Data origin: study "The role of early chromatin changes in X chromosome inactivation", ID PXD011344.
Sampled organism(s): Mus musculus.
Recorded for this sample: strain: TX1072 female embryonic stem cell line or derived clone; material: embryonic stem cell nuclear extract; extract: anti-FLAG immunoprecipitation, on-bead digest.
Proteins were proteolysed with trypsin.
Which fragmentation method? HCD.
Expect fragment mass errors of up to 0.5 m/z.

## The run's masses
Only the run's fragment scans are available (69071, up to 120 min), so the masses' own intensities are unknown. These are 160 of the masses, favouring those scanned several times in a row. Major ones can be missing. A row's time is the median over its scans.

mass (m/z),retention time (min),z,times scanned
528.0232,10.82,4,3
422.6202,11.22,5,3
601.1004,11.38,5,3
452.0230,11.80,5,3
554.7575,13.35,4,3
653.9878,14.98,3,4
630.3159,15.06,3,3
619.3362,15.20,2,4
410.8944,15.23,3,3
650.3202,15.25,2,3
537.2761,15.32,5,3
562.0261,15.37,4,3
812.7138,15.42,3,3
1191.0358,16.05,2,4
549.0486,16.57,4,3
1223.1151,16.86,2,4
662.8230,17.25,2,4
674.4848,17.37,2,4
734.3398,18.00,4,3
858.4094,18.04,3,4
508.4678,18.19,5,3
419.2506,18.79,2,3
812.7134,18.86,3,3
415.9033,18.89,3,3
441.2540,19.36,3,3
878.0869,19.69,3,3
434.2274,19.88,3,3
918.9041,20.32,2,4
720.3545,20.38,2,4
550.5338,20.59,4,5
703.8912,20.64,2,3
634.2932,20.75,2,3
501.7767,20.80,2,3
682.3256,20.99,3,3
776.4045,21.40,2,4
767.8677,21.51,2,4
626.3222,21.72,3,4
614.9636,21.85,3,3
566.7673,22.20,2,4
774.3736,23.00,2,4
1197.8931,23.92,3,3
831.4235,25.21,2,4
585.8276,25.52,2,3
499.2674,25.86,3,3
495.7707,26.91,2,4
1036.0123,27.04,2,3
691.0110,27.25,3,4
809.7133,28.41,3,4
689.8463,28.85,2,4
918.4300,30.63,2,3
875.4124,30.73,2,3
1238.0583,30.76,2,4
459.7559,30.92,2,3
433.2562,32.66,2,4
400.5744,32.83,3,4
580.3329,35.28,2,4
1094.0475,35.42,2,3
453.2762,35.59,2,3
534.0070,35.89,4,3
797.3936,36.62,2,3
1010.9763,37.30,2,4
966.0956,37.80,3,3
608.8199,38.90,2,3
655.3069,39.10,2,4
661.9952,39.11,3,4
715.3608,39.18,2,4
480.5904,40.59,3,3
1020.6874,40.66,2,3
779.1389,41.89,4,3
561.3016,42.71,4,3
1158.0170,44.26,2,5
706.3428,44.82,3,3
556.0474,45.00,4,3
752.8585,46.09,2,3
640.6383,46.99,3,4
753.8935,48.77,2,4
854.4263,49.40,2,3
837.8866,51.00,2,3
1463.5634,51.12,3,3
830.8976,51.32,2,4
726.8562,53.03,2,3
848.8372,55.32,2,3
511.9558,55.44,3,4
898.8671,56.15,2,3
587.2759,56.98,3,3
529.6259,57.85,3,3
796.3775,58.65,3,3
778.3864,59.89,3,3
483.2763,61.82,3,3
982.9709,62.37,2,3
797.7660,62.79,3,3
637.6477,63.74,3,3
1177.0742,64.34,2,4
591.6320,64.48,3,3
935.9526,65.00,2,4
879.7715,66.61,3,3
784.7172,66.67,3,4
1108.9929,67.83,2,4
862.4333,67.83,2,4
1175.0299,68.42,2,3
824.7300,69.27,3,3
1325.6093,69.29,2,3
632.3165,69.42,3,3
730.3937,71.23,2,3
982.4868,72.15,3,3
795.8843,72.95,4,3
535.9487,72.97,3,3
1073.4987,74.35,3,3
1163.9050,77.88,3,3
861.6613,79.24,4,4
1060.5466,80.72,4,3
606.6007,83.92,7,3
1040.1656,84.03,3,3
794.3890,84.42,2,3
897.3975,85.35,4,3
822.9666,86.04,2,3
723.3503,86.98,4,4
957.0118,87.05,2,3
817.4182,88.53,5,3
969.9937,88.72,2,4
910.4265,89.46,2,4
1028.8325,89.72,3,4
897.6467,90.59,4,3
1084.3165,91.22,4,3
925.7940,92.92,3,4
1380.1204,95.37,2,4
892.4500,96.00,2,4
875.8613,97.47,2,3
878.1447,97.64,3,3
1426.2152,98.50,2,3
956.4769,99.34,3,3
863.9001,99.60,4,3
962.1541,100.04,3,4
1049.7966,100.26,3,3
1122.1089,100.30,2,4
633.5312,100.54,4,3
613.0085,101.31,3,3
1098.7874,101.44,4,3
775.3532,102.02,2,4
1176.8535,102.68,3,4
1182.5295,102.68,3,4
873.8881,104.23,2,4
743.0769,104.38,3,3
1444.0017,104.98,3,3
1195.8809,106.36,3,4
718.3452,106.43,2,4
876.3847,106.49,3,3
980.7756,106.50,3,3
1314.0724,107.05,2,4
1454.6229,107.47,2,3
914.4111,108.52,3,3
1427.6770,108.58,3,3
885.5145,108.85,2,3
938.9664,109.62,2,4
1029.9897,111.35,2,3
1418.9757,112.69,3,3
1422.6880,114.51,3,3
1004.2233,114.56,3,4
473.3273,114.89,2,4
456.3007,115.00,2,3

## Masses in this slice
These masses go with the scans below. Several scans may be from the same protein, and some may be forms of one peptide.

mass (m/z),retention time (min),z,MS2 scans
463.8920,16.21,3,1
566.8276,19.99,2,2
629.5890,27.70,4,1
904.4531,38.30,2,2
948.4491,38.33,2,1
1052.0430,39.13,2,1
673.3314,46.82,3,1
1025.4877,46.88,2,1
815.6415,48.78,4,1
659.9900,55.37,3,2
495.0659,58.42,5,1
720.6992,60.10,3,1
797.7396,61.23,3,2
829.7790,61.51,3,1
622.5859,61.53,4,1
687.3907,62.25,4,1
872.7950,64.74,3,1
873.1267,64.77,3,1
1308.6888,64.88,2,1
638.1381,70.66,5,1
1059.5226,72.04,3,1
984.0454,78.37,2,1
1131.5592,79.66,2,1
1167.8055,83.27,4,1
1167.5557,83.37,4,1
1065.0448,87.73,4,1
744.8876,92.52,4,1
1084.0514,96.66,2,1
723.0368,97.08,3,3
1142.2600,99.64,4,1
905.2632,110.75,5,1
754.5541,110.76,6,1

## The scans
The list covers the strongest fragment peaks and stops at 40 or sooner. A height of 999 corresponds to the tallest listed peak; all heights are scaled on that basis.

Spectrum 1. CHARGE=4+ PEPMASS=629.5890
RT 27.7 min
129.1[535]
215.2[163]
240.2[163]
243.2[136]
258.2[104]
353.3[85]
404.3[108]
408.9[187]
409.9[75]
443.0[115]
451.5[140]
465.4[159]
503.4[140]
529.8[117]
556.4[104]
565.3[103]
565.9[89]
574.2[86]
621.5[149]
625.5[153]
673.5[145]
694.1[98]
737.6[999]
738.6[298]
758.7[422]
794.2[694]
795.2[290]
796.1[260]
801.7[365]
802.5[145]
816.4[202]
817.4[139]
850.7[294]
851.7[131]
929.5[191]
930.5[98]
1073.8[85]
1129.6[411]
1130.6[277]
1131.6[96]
Candidate peptides: {"IEKEGMQLISEKPETEAVVKEK": "confident"}
Annotated peaks: y1-H2O at 129.1; a2 at 215.2; b2 at 243.2; y2-H2O at 258.2; b3-H2O at 353.3; y3 at 404.3; b7^2 at 408.9; b8^2 at 465.4; y4 at 503.4; y14^3 at 529.8; b10^2 or y10^2 at 565.3; y6 at 673.5; y12^2 or b12^2 at 694.1; y13^2 at 737.6; y20^3 at 758.7; y14^2 at 794.2; y21^3 at 801.7; y7 at 802.5; b7 at 816.4; y15^2 at 850.7; b8 at 929.5; b8 isotope at 930.5; y10 or b10 at 1129.6

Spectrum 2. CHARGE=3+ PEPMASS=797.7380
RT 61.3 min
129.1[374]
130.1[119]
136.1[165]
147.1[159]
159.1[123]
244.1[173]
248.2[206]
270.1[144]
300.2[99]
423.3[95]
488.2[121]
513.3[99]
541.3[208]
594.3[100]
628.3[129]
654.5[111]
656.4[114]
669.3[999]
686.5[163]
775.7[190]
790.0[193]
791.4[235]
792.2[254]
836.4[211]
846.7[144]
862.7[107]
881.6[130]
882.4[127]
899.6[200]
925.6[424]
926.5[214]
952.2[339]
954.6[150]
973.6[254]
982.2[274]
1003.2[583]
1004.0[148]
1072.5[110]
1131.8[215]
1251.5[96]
Candidate peptides: {"KDALLSALSIQN(deam)YHLECNETK": "tentative", "KDALLSALSIQNYHLECNETK isolated at M+1": "doubtful", "KDALLSALSIQ(deam)NYHLECNETK": "doubtful"}
Annotated peaks under the best match: y1-H2O at 129.1; imm. Y at 136.1; y1 at 147.1; b2 at 244.1; y2 at 248.2; b5 at 541.3; y5 at 594.3; b6 or b12^2 at 628.3; y7 at 836.4; b9 or b16^2 at 899.6; y16^2 at 925.6; y17-H2O^2 or y8 at 973.6; b19^2 at 1072.5; y10 at 1251.5

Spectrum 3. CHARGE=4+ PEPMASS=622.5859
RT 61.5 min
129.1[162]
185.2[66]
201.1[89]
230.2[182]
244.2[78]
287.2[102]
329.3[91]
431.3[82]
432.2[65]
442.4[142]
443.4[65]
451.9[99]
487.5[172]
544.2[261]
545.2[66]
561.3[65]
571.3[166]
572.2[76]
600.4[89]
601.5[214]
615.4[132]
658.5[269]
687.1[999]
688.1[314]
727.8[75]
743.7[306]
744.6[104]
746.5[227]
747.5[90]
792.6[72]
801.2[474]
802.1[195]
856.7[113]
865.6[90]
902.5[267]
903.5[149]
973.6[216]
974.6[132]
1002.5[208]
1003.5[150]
Candidate peptides: {"TKVIESTQDLGNDLAGVMALQRK": "confident"}
Annotated peaks: y1-H2O at 129.1; b2 at 230.2; b3 at 329.3; y3 at 431.3; b4 at 442.4; y8^2 at 451.9; y9^2 at 487.5; b5 at 571.3; b5 isotope at 572.2; y11^2 at 601.5; y5 at 615.4; y12^2 or b6 at 658.5; y13^2 at 687.1; y14^2 at 743.7; y6 at 746.5; y6 isotope at 747.5; y15^2 at 801.2; y8 at 902.5; y8 isotope at 903.5; y9 at 973.6; y9 isotope at 974.6; b9 at 1002.5; b9 isotope at 1003.5

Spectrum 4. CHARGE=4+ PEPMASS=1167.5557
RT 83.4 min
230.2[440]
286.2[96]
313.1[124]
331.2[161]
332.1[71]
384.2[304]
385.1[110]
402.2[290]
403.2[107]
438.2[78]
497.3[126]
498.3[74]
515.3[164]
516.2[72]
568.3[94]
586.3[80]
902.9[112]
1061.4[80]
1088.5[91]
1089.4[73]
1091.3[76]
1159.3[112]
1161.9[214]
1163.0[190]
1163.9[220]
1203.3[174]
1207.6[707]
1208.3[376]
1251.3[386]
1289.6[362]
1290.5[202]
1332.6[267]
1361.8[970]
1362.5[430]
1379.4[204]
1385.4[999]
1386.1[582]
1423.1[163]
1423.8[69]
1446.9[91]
Candidate peptides: {"TQTAIASEDMPNTLTEAEKLLTQHENIKNEIDNYEEDYQK": "fairly confident"}
Annotated peaks: b2 at 230.2; b3-H2O at 313.1; b3 at 331.2; b4-H2O at 384.2; b4 at 402.2; b4 isotope at 403.2; y3 at 438.2; b5-H2O at 497.3; b5 at 515.3; b5 isotope at 516.2; b6-H2O at 568.3; b6 at 586.3; y8 at 1088.5; y8 isotope at 1089.4; y17^2 at 1091.3; y9 at 1203.3; y30^3 at 1207.6; y31^3 at 1251.3; y32^3 at 1289.6; a13 or y33^3 at 1332.6; y34^3 at 1361.8; y35^3 at 1385.4; y36^3 at 1423.1

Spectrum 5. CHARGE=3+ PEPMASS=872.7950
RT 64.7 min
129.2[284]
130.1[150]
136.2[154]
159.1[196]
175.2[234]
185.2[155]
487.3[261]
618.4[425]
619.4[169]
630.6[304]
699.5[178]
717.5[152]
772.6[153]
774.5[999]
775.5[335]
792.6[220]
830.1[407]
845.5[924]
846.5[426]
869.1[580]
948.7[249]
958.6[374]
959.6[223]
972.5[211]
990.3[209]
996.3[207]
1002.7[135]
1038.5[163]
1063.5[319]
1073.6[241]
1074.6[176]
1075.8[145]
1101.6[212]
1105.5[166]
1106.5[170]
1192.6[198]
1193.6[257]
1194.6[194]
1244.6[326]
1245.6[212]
Candidate peptides: {"EKTKVIESTQDLGNDLAGVMALQR": "confident"}
Annotated peaks: y1 at 175.2; y4 or b4 at 487.3; y5 at 618.4; y5 isotope at 619.4; b11^2 at 630.6; b6 at 699.5; y6 at 717.5; b14^2 at 772.6; y7 at 774.5; y7 isotope at 775.5; b15^2 at 830.1; y8 at 845.5; y8 isotope at 846.5; y9 at 958.6; y10 at 1073.6; y10 isotope at 1074.6; y12 or y23^2 at 1244.6

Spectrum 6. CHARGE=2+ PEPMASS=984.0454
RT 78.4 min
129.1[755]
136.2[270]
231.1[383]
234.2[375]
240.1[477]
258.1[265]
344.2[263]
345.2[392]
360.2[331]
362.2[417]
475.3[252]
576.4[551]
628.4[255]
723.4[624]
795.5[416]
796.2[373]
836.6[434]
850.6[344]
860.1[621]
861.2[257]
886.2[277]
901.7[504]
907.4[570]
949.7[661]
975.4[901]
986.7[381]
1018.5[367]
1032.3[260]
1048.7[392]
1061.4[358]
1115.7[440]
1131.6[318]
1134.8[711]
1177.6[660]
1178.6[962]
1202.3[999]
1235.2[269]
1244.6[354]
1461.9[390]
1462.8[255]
Candidate peptides: {"FTEKGNLEVLLFTIQSK": "confident"}
Annotated peaks: y1-H2O at 129.1; b2-H2O at 231.1; y2 at 234.2; y3-H2O at 344.2; y3-NH3 at 345.2; b3-H2O at 360.2; y3 at 362.2; y4 at 475.3; y5 at 576.4; y6 at 723.4; y14^2 at 795.5; y7 at 836.6; y15^2 at 860.1; y8 at 949.7; p-H2O^2 at 975.4; b9 at 1018.5; y9 at 1048.7; b10 at 1131.6; y10 at 1177.6; b11 at 1244.6; y13 at 1461.9; y13 isotope at 1462.8

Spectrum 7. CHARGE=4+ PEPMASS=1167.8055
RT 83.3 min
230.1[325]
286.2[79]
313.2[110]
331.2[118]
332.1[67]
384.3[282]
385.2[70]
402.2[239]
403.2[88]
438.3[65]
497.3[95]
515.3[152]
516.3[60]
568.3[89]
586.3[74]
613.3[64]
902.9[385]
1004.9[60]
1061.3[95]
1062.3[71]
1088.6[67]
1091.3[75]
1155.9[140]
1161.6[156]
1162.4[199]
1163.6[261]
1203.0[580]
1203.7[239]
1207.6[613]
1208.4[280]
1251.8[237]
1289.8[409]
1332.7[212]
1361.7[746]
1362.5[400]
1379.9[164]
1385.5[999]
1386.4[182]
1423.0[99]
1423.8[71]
Candidate peptides: {"TQTAIASEDMPNTLTEAEKLLTQHENIKNEIDNYEEDYQK isolated at M+1": "leaning"}
Annotated peaks: b2 at 230.1; b3-H2O at 313.2; b3 at 331.2; b4-H2O at 384.3; b4 at 402.2; b4 isotope at 403.2; y3 at 438.3; b5-H2O at 497.3; b5 at 515.3; b5 isotope at 516.3; b6-H2O at 568.3; b6 at 586.3; y8 at 1088.6; y17^2 at 1091.3; b31^3 at 1155.9; y30^3 at 1207.6; a13 or y33^3 at 1332.7; y34^3 at 1361.7; y36^3 at 1423.0

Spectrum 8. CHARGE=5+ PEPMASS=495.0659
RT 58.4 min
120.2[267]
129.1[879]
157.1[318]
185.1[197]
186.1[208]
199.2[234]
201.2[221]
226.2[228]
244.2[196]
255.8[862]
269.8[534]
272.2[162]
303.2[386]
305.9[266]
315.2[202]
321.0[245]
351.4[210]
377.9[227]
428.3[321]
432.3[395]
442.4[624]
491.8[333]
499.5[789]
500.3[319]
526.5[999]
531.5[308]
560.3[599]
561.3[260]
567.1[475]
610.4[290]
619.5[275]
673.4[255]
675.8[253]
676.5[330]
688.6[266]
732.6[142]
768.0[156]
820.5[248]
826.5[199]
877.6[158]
Candidate peptides: {"MRIHCLENVDKALQFLKEQR": "confident"}
Annotated peaks: imm. F at 120.2; y1-H2O at 157.1; b3^2 at 201.2; b4^2 at 269.8; y2 at 303.2; b6^2 at 377.9; y3 at 432.3; b7^2 at 442.4; p-H2O^5 at 491.8; b8^2 at 499.5; y8^2 at 531.5; y4 at 560.3; y4 isotope at 561.3; y9^2 at 567.1; y5 at 673.4; y11^2 at 688.6; y6 at 820.5; b14^2 at 826.5

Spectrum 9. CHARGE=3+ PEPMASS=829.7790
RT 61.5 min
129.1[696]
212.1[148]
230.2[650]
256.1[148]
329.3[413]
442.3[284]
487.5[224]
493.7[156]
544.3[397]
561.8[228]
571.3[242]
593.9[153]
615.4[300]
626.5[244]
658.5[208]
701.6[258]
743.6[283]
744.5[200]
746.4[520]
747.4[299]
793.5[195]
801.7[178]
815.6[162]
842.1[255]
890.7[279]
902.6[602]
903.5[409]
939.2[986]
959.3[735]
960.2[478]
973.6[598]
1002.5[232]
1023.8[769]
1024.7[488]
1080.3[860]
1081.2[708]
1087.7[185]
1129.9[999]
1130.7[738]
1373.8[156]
Same neutral mass as scan 3, in a different charge state and at about the same time. Recurring here: scan 3's b5, b9, y5, y6, y8, y9, y9^2 and y14^2.
Candidate peptides: {"TKVIESTQDLGNDLAGVMALQRK": "confident"}
Annotated peaks: y1-H2O at 129.1; b2-H2O at 212.1; b2 at 230.2; b3 at 329.3; b4 at 442.3; y9^2 at 487.5; y4 at 544.3; b5 at 571.3; y5 at 615.4; b6 or y12^2 at 658.5; b13^2 at 701.6; y14^2 at 743.6; y6 at 746.4; y6 isotope at 747.4; b15^2 at 793.5; y8 at 902.6; y8 isotope at 903.5; y18^2 at 959.3; y9 at 973.6; b9 at 1002.5; y19^2 at 1023.8; y20^2 at 1080.3; a10 at 1087.7; y21^2 at 1129.9; a13 at 1373.8

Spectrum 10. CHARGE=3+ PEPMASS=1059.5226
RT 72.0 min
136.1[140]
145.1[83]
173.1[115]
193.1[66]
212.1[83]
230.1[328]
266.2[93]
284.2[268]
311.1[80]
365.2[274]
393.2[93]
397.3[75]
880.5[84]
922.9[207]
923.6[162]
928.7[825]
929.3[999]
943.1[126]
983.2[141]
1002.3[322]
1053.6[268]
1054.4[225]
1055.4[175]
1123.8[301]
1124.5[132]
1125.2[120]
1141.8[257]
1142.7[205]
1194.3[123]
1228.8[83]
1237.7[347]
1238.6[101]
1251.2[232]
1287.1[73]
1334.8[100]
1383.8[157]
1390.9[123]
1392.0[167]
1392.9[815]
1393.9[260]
Candidate peptides: {"TAGYPNVNIHN(deam)FTTSWRDGMAFNALIHK": "doubtful", "TAGYPNVNIHNFTTSWRDGMAFN(deam)ALIHK": "doubtful", "TAGYPNVN(deam)IHNFTTSWRDGMAFNALIHK": "doubtful", "TAGYPNVNIHNFTTSWRDGMAFNALIHK isolated at M+1": "doubtful"}
Annotated peaks under the best match: imm. Y at 136.1; a2 at 145.1; b2 at 173.1; b3-H2O at 212.1; b3 at 230.1; y2-H2O at 266.2; y2 at 284.2; a4 at 365.2; b4 at 393.2; y3 at 397.3; y24^3 at 928.7; y25^3 at 983.2; y26^3 at 1002.3; p-H2O^3 at 1053.6; y19^2 at 1124.5; y21-H2O^2 at 1228.8; y21^2 at 1237.7; y22^2 at 1287.1; y24-H2O^2 at 1383.8; b25^2 at 1390.9; y24^2 at 1392.9

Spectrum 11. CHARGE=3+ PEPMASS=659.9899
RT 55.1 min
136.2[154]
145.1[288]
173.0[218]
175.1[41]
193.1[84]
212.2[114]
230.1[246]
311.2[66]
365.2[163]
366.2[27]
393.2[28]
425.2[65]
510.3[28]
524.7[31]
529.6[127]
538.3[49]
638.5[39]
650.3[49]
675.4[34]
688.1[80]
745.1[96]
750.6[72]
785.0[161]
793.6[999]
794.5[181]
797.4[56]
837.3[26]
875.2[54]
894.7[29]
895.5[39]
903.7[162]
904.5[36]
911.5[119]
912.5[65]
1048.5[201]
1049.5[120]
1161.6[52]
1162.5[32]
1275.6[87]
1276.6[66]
Candidate peptides: {"TAGYPNVNIHNFTTSWR": "confident"}
Annotated peaks: imm. Y at 136.2; a2 at 145.1; b2 at 173.0; y1 at 175.1; b3-H2O at 212.2; b3 at 230.1; a4 at 365.2; b4 at 393.2; y8^2 at 524.7; y13^3 at 529.6; y10^2 at 638.5; y5 at 650.3; a7 at 675.4; y11^2 at 688.1; y12^2 at 745.1; y13^2 at 793.6; y6 at 797.4; y14^2 at 875.2; y15^2 at 903.7; y7 at 911.5; y8 at 1048.5; y8 isotope at 1049.5; y9 at 1161.6; y9 isotope at 1162.5; y10 at 1275.6; y10 isotope at 1276.6

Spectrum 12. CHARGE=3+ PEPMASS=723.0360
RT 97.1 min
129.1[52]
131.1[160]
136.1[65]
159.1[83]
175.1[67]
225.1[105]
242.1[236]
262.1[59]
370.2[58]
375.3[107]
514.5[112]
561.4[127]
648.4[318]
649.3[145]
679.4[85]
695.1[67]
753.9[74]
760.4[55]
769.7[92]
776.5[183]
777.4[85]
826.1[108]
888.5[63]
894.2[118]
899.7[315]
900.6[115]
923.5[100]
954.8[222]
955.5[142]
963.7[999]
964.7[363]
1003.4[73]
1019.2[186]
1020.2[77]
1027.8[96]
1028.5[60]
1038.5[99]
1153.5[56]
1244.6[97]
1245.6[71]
Candidate peptides: {"LQQFLRDLDDFQSWLSR": "confident"}
Annotated peaks: imm. W at 159.1; y1 at 175.1; b2-NH3 at 225.1; b2 at 242.1; y2 at 262.1; b3 at 370.2; y3 at 375.3; y4 at 561.4; y5 at 648.4; y5 isotope at 649.3; y12^2 at 769.7; y6 at 776.5; y6 isotope at 777.4; y13^2 at 826.1; y14^2 at 899.7; y7 at 923.5; y15^2 at 963.7; y16^2 at 1027.8; y8 at 1038.5; y9 at 1153.5; b10 at 1244.6; b10 isotope at 1245.6

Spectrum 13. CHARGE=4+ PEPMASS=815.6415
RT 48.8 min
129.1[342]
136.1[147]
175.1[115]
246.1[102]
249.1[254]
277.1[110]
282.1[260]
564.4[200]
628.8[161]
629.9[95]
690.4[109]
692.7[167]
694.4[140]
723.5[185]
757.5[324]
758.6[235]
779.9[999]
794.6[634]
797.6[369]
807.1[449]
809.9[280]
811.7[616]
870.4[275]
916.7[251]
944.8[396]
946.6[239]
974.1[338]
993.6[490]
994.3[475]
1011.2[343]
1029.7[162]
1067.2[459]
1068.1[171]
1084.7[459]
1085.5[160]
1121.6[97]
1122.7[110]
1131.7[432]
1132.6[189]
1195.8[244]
Candidate peptides: {"SGHFEQAIKEGEDMIAEEHFGSEKIRER": "confident"}
Annotated peaks: y1 at 175.1; b3 at 282.1; b10^2 at 564.4; y17^3 at 692.7; y11^2 at 694.4; b7 at 757.5; y13^2 at 794.6; y20^3 at 797.6; b8 at 870.4; y15^2 at 916.7; y24^3 at 944.8; y16^2 at 974.1; y25^3 at 993.6; y18^2 at 1067.2; y9 at 1121.6; y19-H2O^2 at 1122.7; y19^2 at 1131.7; y20^2 at 1195.8

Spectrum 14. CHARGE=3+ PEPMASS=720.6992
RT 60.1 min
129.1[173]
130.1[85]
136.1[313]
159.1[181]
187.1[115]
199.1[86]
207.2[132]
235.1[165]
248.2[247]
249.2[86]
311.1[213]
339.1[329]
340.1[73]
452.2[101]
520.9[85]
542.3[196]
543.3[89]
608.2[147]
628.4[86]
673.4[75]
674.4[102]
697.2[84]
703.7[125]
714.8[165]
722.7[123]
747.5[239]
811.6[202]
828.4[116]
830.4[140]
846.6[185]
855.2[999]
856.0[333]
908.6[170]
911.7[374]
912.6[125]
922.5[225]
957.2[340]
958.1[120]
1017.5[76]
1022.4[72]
Candidate peptides: {"(pyro)-QNLLSQSHAYQQFLRDTK": "fairly confident"}
Annotated peaks: y1-H2O at 129.1; imm. Y at 136.1; y2 at 248.2; a3 at 311.1; b3 at 339.1; b4 at 452.2; y15^3 at 608.2; y11^2 at 703.7; p-H2O^3 at 714.8; y12^2 at 747.5; y13^2 at 811.6; y14^2 at 855.2; y15^2 at 911.7; b16^2 at 957.2; y8-H2O at 1017.5

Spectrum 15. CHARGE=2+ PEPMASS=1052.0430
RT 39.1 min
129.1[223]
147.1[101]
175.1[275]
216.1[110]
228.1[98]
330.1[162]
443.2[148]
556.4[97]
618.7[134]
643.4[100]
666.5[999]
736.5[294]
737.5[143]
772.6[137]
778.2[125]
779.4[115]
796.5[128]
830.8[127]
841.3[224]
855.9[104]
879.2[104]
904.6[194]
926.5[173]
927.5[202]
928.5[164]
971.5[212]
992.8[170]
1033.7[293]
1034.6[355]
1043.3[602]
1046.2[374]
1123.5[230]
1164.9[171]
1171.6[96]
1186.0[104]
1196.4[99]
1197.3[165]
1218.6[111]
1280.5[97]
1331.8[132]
Candidate peptides: {"SQNIITDSSSLNAEAIRQR": "confident"}
Annotated peaks: y1 at 175.1; b2 at 216.1; b3 at 330.1; b4 at 443.2; b5 at 556.4; y5 at 643.4; y12^2 at 666.5; y6 or b7 at 772.6; b10 at 1033.7; p-H2O^2 at 1043.3; y12 or b13 at 1331.8

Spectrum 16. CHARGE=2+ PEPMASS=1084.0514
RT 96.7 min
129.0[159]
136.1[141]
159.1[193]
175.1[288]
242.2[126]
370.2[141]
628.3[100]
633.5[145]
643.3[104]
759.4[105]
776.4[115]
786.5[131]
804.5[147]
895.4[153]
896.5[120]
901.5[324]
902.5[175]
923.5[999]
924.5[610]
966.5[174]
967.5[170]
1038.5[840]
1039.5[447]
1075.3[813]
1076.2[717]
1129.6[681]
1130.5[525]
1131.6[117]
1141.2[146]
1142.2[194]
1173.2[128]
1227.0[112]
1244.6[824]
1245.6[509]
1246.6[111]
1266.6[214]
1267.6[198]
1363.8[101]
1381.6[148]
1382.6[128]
Same neutral mass as scan 12, at another charge and at about the same time. The peaks in common include scan 12's b2, b3, b10, y1, y6, y7 and y8.
Candidate peptides: {"LQQFLRDLDDFQSWLSR": "confident"}
Annotated peaks: imm. W at 159.1; y1 at 175.1; b2 at 242.2; b3 at 370.2; y6-NH3 at 759.4; y6 at 776.4; b6 at 786.5; b7 at 901.5; b7 isotope at 902.5; y7 at 923.5; y7 isotope at 924.5; y8 at 1038.5; y8 isotope at 1039.5; p-H2O^2 at 1075.3; b9 at 1129.6; b9 isotope at 1130.5; b10 at 1244.6; b10 isotope at 1245.6; y10 at 1266.6; y10 isotope at 1267.6; y11 at 1381.6; y11 isotope at 1382.6

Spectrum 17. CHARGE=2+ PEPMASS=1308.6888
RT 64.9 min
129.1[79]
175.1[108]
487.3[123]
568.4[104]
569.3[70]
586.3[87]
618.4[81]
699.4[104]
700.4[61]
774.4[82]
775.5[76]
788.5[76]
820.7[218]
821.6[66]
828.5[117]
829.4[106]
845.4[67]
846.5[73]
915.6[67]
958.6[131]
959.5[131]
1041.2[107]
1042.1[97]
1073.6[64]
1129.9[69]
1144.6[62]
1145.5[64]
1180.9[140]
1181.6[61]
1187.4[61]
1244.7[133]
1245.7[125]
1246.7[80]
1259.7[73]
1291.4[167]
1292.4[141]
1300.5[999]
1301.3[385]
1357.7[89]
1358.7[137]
The same neutral mass as scan 5, at another charge and at about the same time. Recurring here: scan 5's b6, y1, y5, y7, y8, y9 and y10.
Candidate peptides: {"EKTKVIESTQDLGNDLAGVMALQR": "confident"}
Annotated peaks: y1 at 175.1; y4 or b4 at 487.3; b5-H2O at 568.4; b5 at 586.3; y5 at 618.4; b6 at 699.4; y7 at 774.4; b7 at 828.5; y8 at 845.4; b8 at 915.6; y9 at 958.6; y10 at 1073.6; y21^2 at 1129.9; b10 at 1144.6; y12 at 1244.7; y12 isotope at 1245.7; b11 at 1259.7; y13 at 1357.7

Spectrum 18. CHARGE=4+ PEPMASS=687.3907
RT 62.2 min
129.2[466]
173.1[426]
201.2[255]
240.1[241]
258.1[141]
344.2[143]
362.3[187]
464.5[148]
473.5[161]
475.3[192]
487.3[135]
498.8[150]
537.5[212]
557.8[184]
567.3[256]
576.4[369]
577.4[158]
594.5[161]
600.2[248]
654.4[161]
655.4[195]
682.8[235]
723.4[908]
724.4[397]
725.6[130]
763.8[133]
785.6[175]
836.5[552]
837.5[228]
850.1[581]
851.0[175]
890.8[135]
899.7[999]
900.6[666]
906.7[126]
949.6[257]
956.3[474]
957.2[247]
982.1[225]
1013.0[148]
Against scan 6, this peptide measures about 779.46 Da heavier. Shared peaks include scan 6's y3, y4, y5, y6, y7 and y8.
Candidate peptides: {"TVEKPPKFTEKGNLEVLLFTIQSK": "fairly confident"}
Annotated peaks: y1-H2O at 129.2; a2 at 173.1; b2 at 201.2; y3-H2O at 344.2; y3 at 362.3; b8^2 at 464.5; y4 at 475.3; b15^3 at 567.3; y5 at 576.4; y5 isotope at 577.4; b16^3 at 600.2; y6 at 723.4; y6 isotope at 724.4; y20^3 at 763.8; b14^2 at 785.6; y7 at 836.5; y7 isotope at 837.5; b15^2 at 850.1; b16^2 at 899.7; y8 at 949.6; b17^2 at 956.3; b18^2 at 1013.0

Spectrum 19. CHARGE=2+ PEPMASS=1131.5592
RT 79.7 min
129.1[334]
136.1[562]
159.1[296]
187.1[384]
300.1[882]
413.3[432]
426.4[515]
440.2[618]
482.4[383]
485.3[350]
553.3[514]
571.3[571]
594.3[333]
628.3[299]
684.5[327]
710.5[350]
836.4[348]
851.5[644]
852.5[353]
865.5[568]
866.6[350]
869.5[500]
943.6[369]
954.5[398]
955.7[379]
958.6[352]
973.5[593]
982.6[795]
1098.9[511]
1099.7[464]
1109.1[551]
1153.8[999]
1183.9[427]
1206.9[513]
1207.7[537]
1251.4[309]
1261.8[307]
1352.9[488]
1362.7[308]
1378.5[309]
Candidate peptides: {"DALLSALSIQNYHLECNETK": "confident"}
Annotated peaks: y1-H2O at 129.1; imm. Y at 136.1; a2 at 159.1; b2 at 187.1; b3 at 300.1; b4 at 413.3; b5-H2O at 482.4; b6-H2O at 553.3; b6 at 571.3; y5 at 594.3; b7 at 684.5; y7 at 836.4; b17^2 at 943.6; y8 at 973.5; y11 at 1378.5

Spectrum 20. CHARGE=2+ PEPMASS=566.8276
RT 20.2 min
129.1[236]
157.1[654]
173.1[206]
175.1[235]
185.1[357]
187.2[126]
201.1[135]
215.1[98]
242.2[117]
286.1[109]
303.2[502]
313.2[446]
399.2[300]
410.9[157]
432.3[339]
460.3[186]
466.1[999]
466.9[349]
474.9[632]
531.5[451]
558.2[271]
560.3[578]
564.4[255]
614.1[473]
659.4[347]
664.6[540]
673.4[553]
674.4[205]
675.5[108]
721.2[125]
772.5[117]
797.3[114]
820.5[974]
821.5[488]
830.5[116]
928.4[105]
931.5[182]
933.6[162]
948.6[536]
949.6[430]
Relative to scan 8, this peptide measures about 1338.65 Da lighter. Shared peaks include scan 8's y2, y3, y4, y5, y6 and y8^2.
Candidate peptides: {"ALQFLKEQR": "confident"}
Annotated peaks: a2 at 157.1; y1 at 175.1; b2 at 185.1; y2-NH3 at 286.1; y2 at 303.2; b3 at 313.2; y6^2 at 410.9; y3 at 432.3; b4 at 460.3; y7^2 at 474.9; y8^2 at 531.5; p-H2O^2 at 558.2; y4 at 560.3; y5 at 673.4; y5 isotope at 674.4; y6 at 820.5; y6 isotope at 821.5; b7 at 830.5; y7-NH3 at 931.5; y7 at 948.6

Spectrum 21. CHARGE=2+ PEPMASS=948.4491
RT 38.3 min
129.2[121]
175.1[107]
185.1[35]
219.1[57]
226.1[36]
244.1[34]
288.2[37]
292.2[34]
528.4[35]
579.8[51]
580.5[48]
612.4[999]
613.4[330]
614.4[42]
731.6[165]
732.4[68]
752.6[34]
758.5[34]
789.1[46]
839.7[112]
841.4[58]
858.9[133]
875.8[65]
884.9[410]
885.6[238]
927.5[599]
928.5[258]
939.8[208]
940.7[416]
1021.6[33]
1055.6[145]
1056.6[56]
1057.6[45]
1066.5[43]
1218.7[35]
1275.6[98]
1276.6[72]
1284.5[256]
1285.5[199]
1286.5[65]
Candidate peptides: {"FATDGEGYKPCDPQVIR": "confident"}
Annotated peaks: y1 at 175.1; b2 at 219.1; y2 at 288.2; a3 at 292.2; y9^2 at 528.4; y5 at 612.4; y5 isotope at 613.4; y13^2 at 731.6; y14^2 at 789.1; y15^2 at 839.7; b8 at 841.4; y8 at 927.5; y8 isotope at 928.5; y9 at 1055.6; y9 isotope at 1056.6; b10 at 1066.5; y10 at 1218.7; y11 at 1275.6; y11 isotope at 1276.6; b12 at 1284.5; b12 isotope at 1285.5

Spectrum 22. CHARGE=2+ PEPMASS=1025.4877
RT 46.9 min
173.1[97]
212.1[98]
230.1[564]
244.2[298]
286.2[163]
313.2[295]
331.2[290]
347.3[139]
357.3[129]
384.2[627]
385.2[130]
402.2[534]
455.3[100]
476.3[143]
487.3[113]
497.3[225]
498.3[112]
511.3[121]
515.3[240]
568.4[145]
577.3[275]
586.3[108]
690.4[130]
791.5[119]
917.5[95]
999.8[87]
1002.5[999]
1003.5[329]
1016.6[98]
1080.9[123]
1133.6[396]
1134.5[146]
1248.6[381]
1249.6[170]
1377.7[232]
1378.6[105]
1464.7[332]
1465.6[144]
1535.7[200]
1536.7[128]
Against scan 4, this peptide measures about 2617.23 Da lighter. Recurring here: scan 4's b2, b3, b4, b5 and b6.
Candidate peptides: {"TQTAIASEDMPNTLTEAEK": "confident"}
Annotated peaks: b2-H2O at 212.1; b2 at 230.1; b3-H2O at 313.2; b3 at 331.2; y3 at 347.3; b4-H2O at 384.2; b4 at 402.2; y4 at 476.3; a5 at 487.3; b5-H2O at 497.3; b5 at 515.3; b6-H2O at 568.4; y5 at 577.3; b6 at 586.3; y6 at 690.4; y7 at 791.5; b9 at 917.5; y9 at 1002.5; y9 isotope at 1003.5; p-H2O^2 at 1016.6; y10 at 1133.6; y10 isotope at 1134.5; y11 at 1248.6; y11 isotope at 1249.6; y12 at 1377.7; y12 isotope at 1378.6; y13 at 1464.7; y13 isotope at 1465.6; y14 at 1535.7; y14 isotope at 1536.7

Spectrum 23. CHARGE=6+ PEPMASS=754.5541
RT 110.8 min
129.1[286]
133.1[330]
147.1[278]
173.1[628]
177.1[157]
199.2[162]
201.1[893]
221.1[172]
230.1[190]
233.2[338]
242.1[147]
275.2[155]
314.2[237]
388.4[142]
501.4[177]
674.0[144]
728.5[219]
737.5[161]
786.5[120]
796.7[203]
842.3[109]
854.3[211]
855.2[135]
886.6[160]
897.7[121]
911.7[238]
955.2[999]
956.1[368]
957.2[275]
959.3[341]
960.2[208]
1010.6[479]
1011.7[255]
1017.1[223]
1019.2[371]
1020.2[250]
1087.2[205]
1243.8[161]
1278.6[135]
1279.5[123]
Candidate peptides: {"AELFTQSCADLDKWLHGLESQIQSDDYGKDLTSVNILLKK": "fairly confident"}
Annotated peaks: y1-H2O at 129.1; y1 at 147.1; a2 at 173.1; b2 at 201.1; y2 at 275.2; b3 at 314.2; y3 at 388.4; y4 at 501.4; y6 at 728.5; y14^2 at 796.7; y15^2 at 854.3; y16^2 at 911.7; y17^2 at 955.2; y18^2 at 1019.2; y11 at 1243.8; y34^3 at 1278.6

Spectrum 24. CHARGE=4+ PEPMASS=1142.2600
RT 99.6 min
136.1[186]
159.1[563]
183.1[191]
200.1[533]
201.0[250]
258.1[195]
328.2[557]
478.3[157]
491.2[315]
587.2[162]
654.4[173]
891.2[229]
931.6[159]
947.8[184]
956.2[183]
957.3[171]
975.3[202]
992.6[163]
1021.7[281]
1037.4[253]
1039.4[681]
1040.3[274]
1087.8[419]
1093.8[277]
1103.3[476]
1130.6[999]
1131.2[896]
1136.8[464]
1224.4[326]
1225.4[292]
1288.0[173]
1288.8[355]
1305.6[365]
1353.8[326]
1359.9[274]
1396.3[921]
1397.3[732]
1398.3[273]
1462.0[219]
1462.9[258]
Candidate peptides: {"AQQYYFDAAEAEAWMSEQELYMMSEEKAKDEQSAVSMLK": "fairly confident"}
Annotated peaks: imm. Y at 136.1; imm. W at 159.1; b2-NH3 at 183.1; b2 at 200.1; b3 at 328.2; y4 at 478.3; b4 at 491.2; b5 at 654.4; y17^2 at 956.2; y9 at 992.6; y18^2 at 1021.7; y19^2 at 1103.3; y21^2 at 1224.4; y22^2 at 1288.0; y24^2 at 1396.3; y25^2 at 1462.0

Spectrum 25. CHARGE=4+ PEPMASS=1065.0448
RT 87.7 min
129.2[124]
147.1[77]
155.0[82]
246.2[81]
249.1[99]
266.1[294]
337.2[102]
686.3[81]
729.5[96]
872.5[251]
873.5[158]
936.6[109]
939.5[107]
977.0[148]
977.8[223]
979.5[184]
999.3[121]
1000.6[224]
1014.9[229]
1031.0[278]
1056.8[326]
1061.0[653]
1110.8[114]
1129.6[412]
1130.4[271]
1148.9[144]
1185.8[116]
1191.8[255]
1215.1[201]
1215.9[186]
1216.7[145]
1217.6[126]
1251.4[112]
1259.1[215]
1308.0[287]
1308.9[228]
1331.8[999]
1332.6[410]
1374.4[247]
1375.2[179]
Candidate peptides: {"HQAFMAELASNKEWLDKIEKEGMQLISEKPETEAVVK": "confident"}
Annotated peaks: y1-H2O at 129.2; y1 at 147.1; y2 at 246.2; b2-NH3 at 249.1; b2 at 266.1; b3 at 337.2; b6 at 686.3; b13^2 at 729.5; y8 at 872.5; y8 isotope at 873.5; b16^2 at 936.6; b24^3 at 939.5; b25^3 at 977.0; y9 at 1000.6; b18^2 at 1056.8; y29^3 at 1110.8; y10 at 1129.6; b20^2 at 1185.8; y32^3 at 1215.1; y22^2 at 1251.4; y23^2 or y34^3 at 1308.0; y35^3 at 1331.8; y36^3 at 1374.4

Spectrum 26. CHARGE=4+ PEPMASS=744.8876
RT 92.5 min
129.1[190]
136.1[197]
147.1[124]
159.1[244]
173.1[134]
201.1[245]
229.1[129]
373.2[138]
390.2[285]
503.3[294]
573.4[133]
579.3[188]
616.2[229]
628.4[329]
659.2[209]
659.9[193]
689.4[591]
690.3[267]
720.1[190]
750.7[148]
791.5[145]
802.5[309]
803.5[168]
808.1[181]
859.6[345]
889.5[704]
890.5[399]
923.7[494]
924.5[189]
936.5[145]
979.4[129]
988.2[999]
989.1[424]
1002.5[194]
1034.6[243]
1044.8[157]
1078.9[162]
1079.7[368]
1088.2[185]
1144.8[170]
Candidate peptides: {"LKDNRDLQKFLQDCQELSLWINEK": "confident"}
Annotated peaks: y1-H2O at 129.1; y1 at 147.1; imm. W at 159.1; y3-NH3 at 373.2; y3 at 390.2; y4 at 503.3; b14^3 at 573.4; b15^3 at 616.2; b16^3 at 659.2; y5 at 689.4; y5 isotope at 690.3; b12^2 at 750.7; y6 at 802.5; b13^2 at 808.1; b14^2 at 859.6; y7 at 889.5; y7 isotope at 890.5; b15^2 at 923.7; b16^2 at 988.2; y8 at 1002.5; b17^2 at 1044.8; b18^2 at 1088.2; b19^2 at 1144.8

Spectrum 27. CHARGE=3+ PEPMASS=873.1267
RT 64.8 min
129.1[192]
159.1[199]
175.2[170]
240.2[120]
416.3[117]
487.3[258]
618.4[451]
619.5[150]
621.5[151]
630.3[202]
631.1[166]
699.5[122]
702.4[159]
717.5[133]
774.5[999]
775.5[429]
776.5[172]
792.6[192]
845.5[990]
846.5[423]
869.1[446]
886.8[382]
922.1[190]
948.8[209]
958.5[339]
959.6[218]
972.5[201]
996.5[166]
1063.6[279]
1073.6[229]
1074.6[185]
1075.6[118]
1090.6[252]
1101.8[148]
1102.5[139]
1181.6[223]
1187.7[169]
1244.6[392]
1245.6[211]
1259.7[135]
Candidate peptides: {"EKTKVIESTQDLGNDLAGVMALQR isolated at M+1": "fairly confident"}
Annotated peaks: y1 at 175.2; b2-H2O at 240.2; y3 at 416.3; y4 or b4 at 487.3; y5 at 618.4; y5 isotope at 619.5; b11^2 at 630.3; b6 at 699.5; y6 at 717.5; y7 at 774.5; y7 isotope at 775.5; y8 at 845.5; y8 isotope at 846.5; b16^2 at 886.8; b17^2 at 922.1; y9 at 958.5; y10 at 1073.6; y10 isotope at 1074.6; y11 at 1187.7; y12 at 1244.6; y12 isotope at 1245.6; b11 at 1259.7

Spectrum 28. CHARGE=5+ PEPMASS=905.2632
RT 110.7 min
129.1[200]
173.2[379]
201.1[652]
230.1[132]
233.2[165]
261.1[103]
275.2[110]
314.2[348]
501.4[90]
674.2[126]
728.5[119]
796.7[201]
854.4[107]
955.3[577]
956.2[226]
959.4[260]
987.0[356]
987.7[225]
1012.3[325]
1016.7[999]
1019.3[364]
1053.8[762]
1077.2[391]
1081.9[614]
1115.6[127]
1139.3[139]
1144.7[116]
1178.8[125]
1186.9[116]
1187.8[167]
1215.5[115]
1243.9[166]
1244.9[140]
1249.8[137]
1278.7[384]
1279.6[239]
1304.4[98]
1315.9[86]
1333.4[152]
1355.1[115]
The same neutral mass as scan 23, at another charge and at about the same time. Recurring here: scan 23's y2, y4, y6, y14^2, y15^2, y17^2, y18^2 and y34^3.
Candidate peptides: {"AELFTQSCADLDKWLHGLESQIQSDDYGKDLTSVNILLKK": "fairly confident"}
Annotated peaks: y1-H2O at 129.1; a2 at 173.2; b2 at 201.1; y2 at 275.2; b3 at 314.2; y4 at 501.4; y6 at 728.5; y14^2 at 796.7; y15^2 at 854.4; y17^2 at 955.3; y18^2 at 1019.3; y28^3 at 1077.2; y29^3 at 1115.6; b21^2 at 1186.9; y11 or b22^2 at 1243.9; y34^3 at 1278.7; y23^2 at 1304.4

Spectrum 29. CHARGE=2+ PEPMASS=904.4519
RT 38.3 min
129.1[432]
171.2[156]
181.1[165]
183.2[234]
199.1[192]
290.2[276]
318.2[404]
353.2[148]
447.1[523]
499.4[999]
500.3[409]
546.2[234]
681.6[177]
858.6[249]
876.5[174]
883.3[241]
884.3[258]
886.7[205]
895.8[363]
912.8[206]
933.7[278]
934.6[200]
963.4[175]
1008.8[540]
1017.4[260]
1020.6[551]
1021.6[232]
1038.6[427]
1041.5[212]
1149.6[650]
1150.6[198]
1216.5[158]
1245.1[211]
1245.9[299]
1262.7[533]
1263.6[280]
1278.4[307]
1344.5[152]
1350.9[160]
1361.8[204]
Candidate peptides: {"MWEVLESTTQTKAQR": "fairly confident"}
Annotated peaks: a2 at 290.2; b2 at 318.2; b3 at 447.1; b4 at 546.2; y12^2 at 681.6; p-H2O^2 at 895.8; y9 at 1020.6; y9 isotope at 1021.6; y10 at 1149.6; y10 isotope at 1150.6; y11 at 1262.7; y11 isotope at 1263.6; y12 at 1361.8

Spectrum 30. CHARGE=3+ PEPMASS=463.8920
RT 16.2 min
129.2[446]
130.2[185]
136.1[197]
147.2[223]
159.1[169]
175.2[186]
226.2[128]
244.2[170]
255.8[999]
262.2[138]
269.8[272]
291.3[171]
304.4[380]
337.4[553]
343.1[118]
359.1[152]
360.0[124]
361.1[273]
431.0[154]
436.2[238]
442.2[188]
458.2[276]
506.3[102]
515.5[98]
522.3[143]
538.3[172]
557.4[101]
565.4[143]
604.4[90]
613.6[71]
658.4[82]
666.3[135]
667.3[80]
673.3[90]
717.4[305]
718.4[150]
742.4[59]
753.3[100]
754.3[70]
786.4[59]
Candidate peptides: {"MRIHC(diox)LENVDK": "fairly confident"}
Annotated peaks: y1-H2O at 129.2; y1 at 147.2; y2-H2O at 244.2; y2 at 262.2; b4^2 at 269.8; b5^2 at 337.4; y6^2 at 359.1; y3 at 361.1; b8-H2O^2 at 506.3; b8^2 at 515.5; b4 at 538.3; y5 at 604.4; b10-H2O^2 at 613.6; b5 at 673.3; y6 at 717.4; y6 isotope at 718.4; b6 at 786.4

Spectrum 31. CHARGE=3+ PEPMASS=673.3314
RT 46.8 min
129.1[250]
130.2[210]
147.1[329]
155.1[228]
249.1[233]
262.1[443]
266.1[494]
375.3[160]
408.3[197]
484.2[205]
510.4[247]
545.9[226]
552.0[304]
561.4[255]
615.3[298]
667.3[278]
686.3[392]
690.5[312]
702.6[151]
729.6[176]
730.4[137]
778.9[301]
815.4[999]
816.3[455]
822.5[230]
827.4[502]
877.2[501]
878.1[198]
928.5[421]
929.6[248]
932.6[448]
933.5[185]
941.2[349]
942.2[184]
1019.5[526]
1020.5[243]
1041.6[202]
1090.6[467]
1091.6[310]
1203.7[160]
Relative to scan 25, the neutral mass is about 2239.18 Da lighter. Recurring here: scan 25's b2, b6, b13^2 and y1.
Candidate peptides: {"HQAFMAELASNKEWLDK": "confident"}
Annotated peaks: y1-H2O at 129.1; y1 at 147.1; b2-NH3 at 249.1; y2 at 262.1; b2 at 266.1; y3 at 375.3; b7^2 at 408.3; b4 at 484.2; y8^2 at 510.4; y9^2 at 545.9; y4 at 561.4; b5 at 615.3; b6 at 686.3; y5 at 690.5; y12^2 at 702.6; b13^2 at 729.6; b7 at 815.4; b7 isotope at 816.3; b14^2 at 822.5; y15^2 at 877.2; b8 at 928.5; b8 isotope at 929.6; y7 at 932.6; y7 isotope at 933.5; y16^2 at 941.2; y8 at 1019.5; y8 isotope at 1020.5; y9 at 1090.6; y9 isotope at 1091.6; y10 at 1203.7

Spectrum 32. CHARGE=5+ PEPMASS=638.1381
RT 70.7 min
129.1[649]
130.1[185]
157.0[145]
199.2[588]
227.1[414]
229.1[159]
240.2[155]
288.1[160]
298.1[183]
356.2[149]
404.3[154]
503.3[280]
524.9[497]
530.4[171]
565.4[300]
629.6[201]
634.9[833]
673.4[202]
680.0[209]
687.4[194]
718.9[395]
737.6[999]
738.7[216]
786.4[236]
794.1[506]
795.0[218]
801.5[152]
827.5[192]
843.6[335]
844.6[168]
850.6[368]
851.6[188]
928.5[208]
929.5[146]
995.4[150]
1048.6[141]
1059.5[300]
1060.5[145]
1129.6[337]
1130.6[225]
Relative to scan 1, this peptide measures about 671.33 Da heavier. Recurring here: scan 1's y3, y4, y6, y13^2, y14^2 and y15^2.
Candidate peptides: {"EWLDKIEKEGMQLISEKPETEAVVKEK": "fairly confident"}
Annotated peaks: y1-H2O at 129.1; a2 at 288.1; b2-H2O at 298.1; y3 at 404.3; y4 at 503.3; y10^2 at 565.4; y11^2 at 629.6; p-H2O^5 at 634.9; y6 at 673.4; y13^2 at 737.6; y14^2 at 794.1; y15^2 at 850.6; b24^3 at 928.5; y10 at 1129.6; y10 isotope at 1130.6

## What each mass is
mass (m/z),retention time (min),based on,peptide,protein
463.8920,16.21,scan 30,MRIHC(diox)LENVDK,Sptbn1 (or a close relative)
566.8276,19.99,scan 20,ALQFLKEQR,Sptbn1 (or a close relative)
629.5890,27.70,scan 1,IEKEGMQLISEKPETEAVVKEK,Sptbn1
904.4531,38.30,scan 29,MWEVLESTTQTKAQR,Sptbn1
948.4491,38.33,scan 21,FATDGEGYKPCDPQVIR,Sptbn1
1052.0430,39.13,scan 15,SQNIITDSSSLNAEAIRQR,Sptbn1
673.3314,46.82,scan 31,HQAFMAELASNKEWLDK,Sptbn1
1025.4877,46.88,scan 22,TQTAIASEDMPNTLTEAEK,Sptbn1
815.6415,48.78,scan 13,SGHFEQAIKEGEDMIAEEHFGSEKIRER,Sptbn1
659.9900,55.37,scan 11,TAGYPNVNIHNFTTSWR,Sptbn1
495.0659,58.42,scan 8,MRIHCLENVDKALQFLKEQR,Sptbn1 (or a close relative)
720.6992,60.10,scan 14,(pyro)-QNLLSQSHAYQQFLRDTK,Sptbn1
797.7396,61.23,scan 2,KDALLSALSIQN(deam)YHLECNETK (modification uncertain),Sptbn1
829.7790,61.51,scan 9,TKVIESTQDLGNDLAGVMALQRK,Sptbn1
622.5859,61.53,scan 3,TKVIESTQDLGNDLAGVMALQRK,Sptbn1
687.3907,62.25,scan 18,TVEKPPKFTEKGNLEVLLFTIQSK,Sptbn1
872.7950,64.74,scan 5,EKTKVIESTQDLGNDLAGVMALQR,Sptbn1
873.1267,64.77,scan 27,EKTKVIESTQDLGNDLAGVMALQR isolated at M+1,Sptbn1
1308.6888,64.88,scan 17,EKTKVIESTQDLGNDLAGVMALQR,Sptbn1
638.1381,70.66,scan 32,EWLDKIEKEGMQLISEKPETEAVVKEK,Sptbn1
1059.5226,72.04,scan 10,TAGYPNVNIHN(deam)FTTSWRDGMAFNALIHK (only a guess),"Sptbn1, if the peptide is right"
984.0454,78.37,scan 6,FTEKGNLEVLLFTIQSK,Sptbn1
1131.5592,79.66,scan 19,DALLSALSIQNYHLECNETK,Sptbn1
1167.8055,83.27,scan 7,TQTAIASEDMPNTLTEAEKLLTQHENIKNEIDNYEEDYQK isolated at M+1 (uncertain),"Sptbn1, if the peptide is right"
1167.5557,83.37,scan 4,TQTAIASEDMPNTLTEAEKLLTQHENIKNEIDNYEEDYQK,Sptbn1
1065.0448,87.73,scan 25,HQAFMAELASNKEWLDKIEKEGMQLISEKPETEAVVK,Sptbn1
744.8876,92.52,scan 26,LKDNRDLQKFLQDCQELSLWINEK,Sptbn1
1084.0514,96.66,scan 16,LQQFLRDLDDFQSWLSR,Sptbn1
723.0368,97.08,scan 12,LQQFLRDLDDFQSWLSR,Sptbn1
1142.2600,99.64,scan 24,AQQYYFDAAEAEAWMSEQELYMMSEEKAKDEQSAVSMLK,Sptbn1
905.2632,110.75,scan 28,AELFTQSCADLDKWLHGLESQIQSDDYGKDLTSVNILLKK,Sptbn1
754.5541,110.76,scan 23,AELFTQSCADLDKWLHGLESQIQSDDYGKDLTSVNILLKK,Sptbn1

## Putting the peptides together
- Scans 1, 2, 3, 4, 5, 6, 8, 9, 11, 12, 13, 14, 15, 16, 17, 18, 19, 20, 21, 22, 23, 24, 25, 26, 27, 28, 29, 30, 31 and 32: 25 peptides of Spectrin beta chain, non-erythrocytic 1 (Sptbn1, Q62261). These scans cover residues 108-127, 187-203, 349-372, 594-610, 691-718, 948-968, 973-997, 1064-1120, 1162-1179, 1271-1294, 1316-1354, 1361-1375, 1382-1421, 1548-1566 and 1594-1632 of its 2363 residues. 3 of the peptides could also come from a close relative. Scans 7 and 10 may belong here too.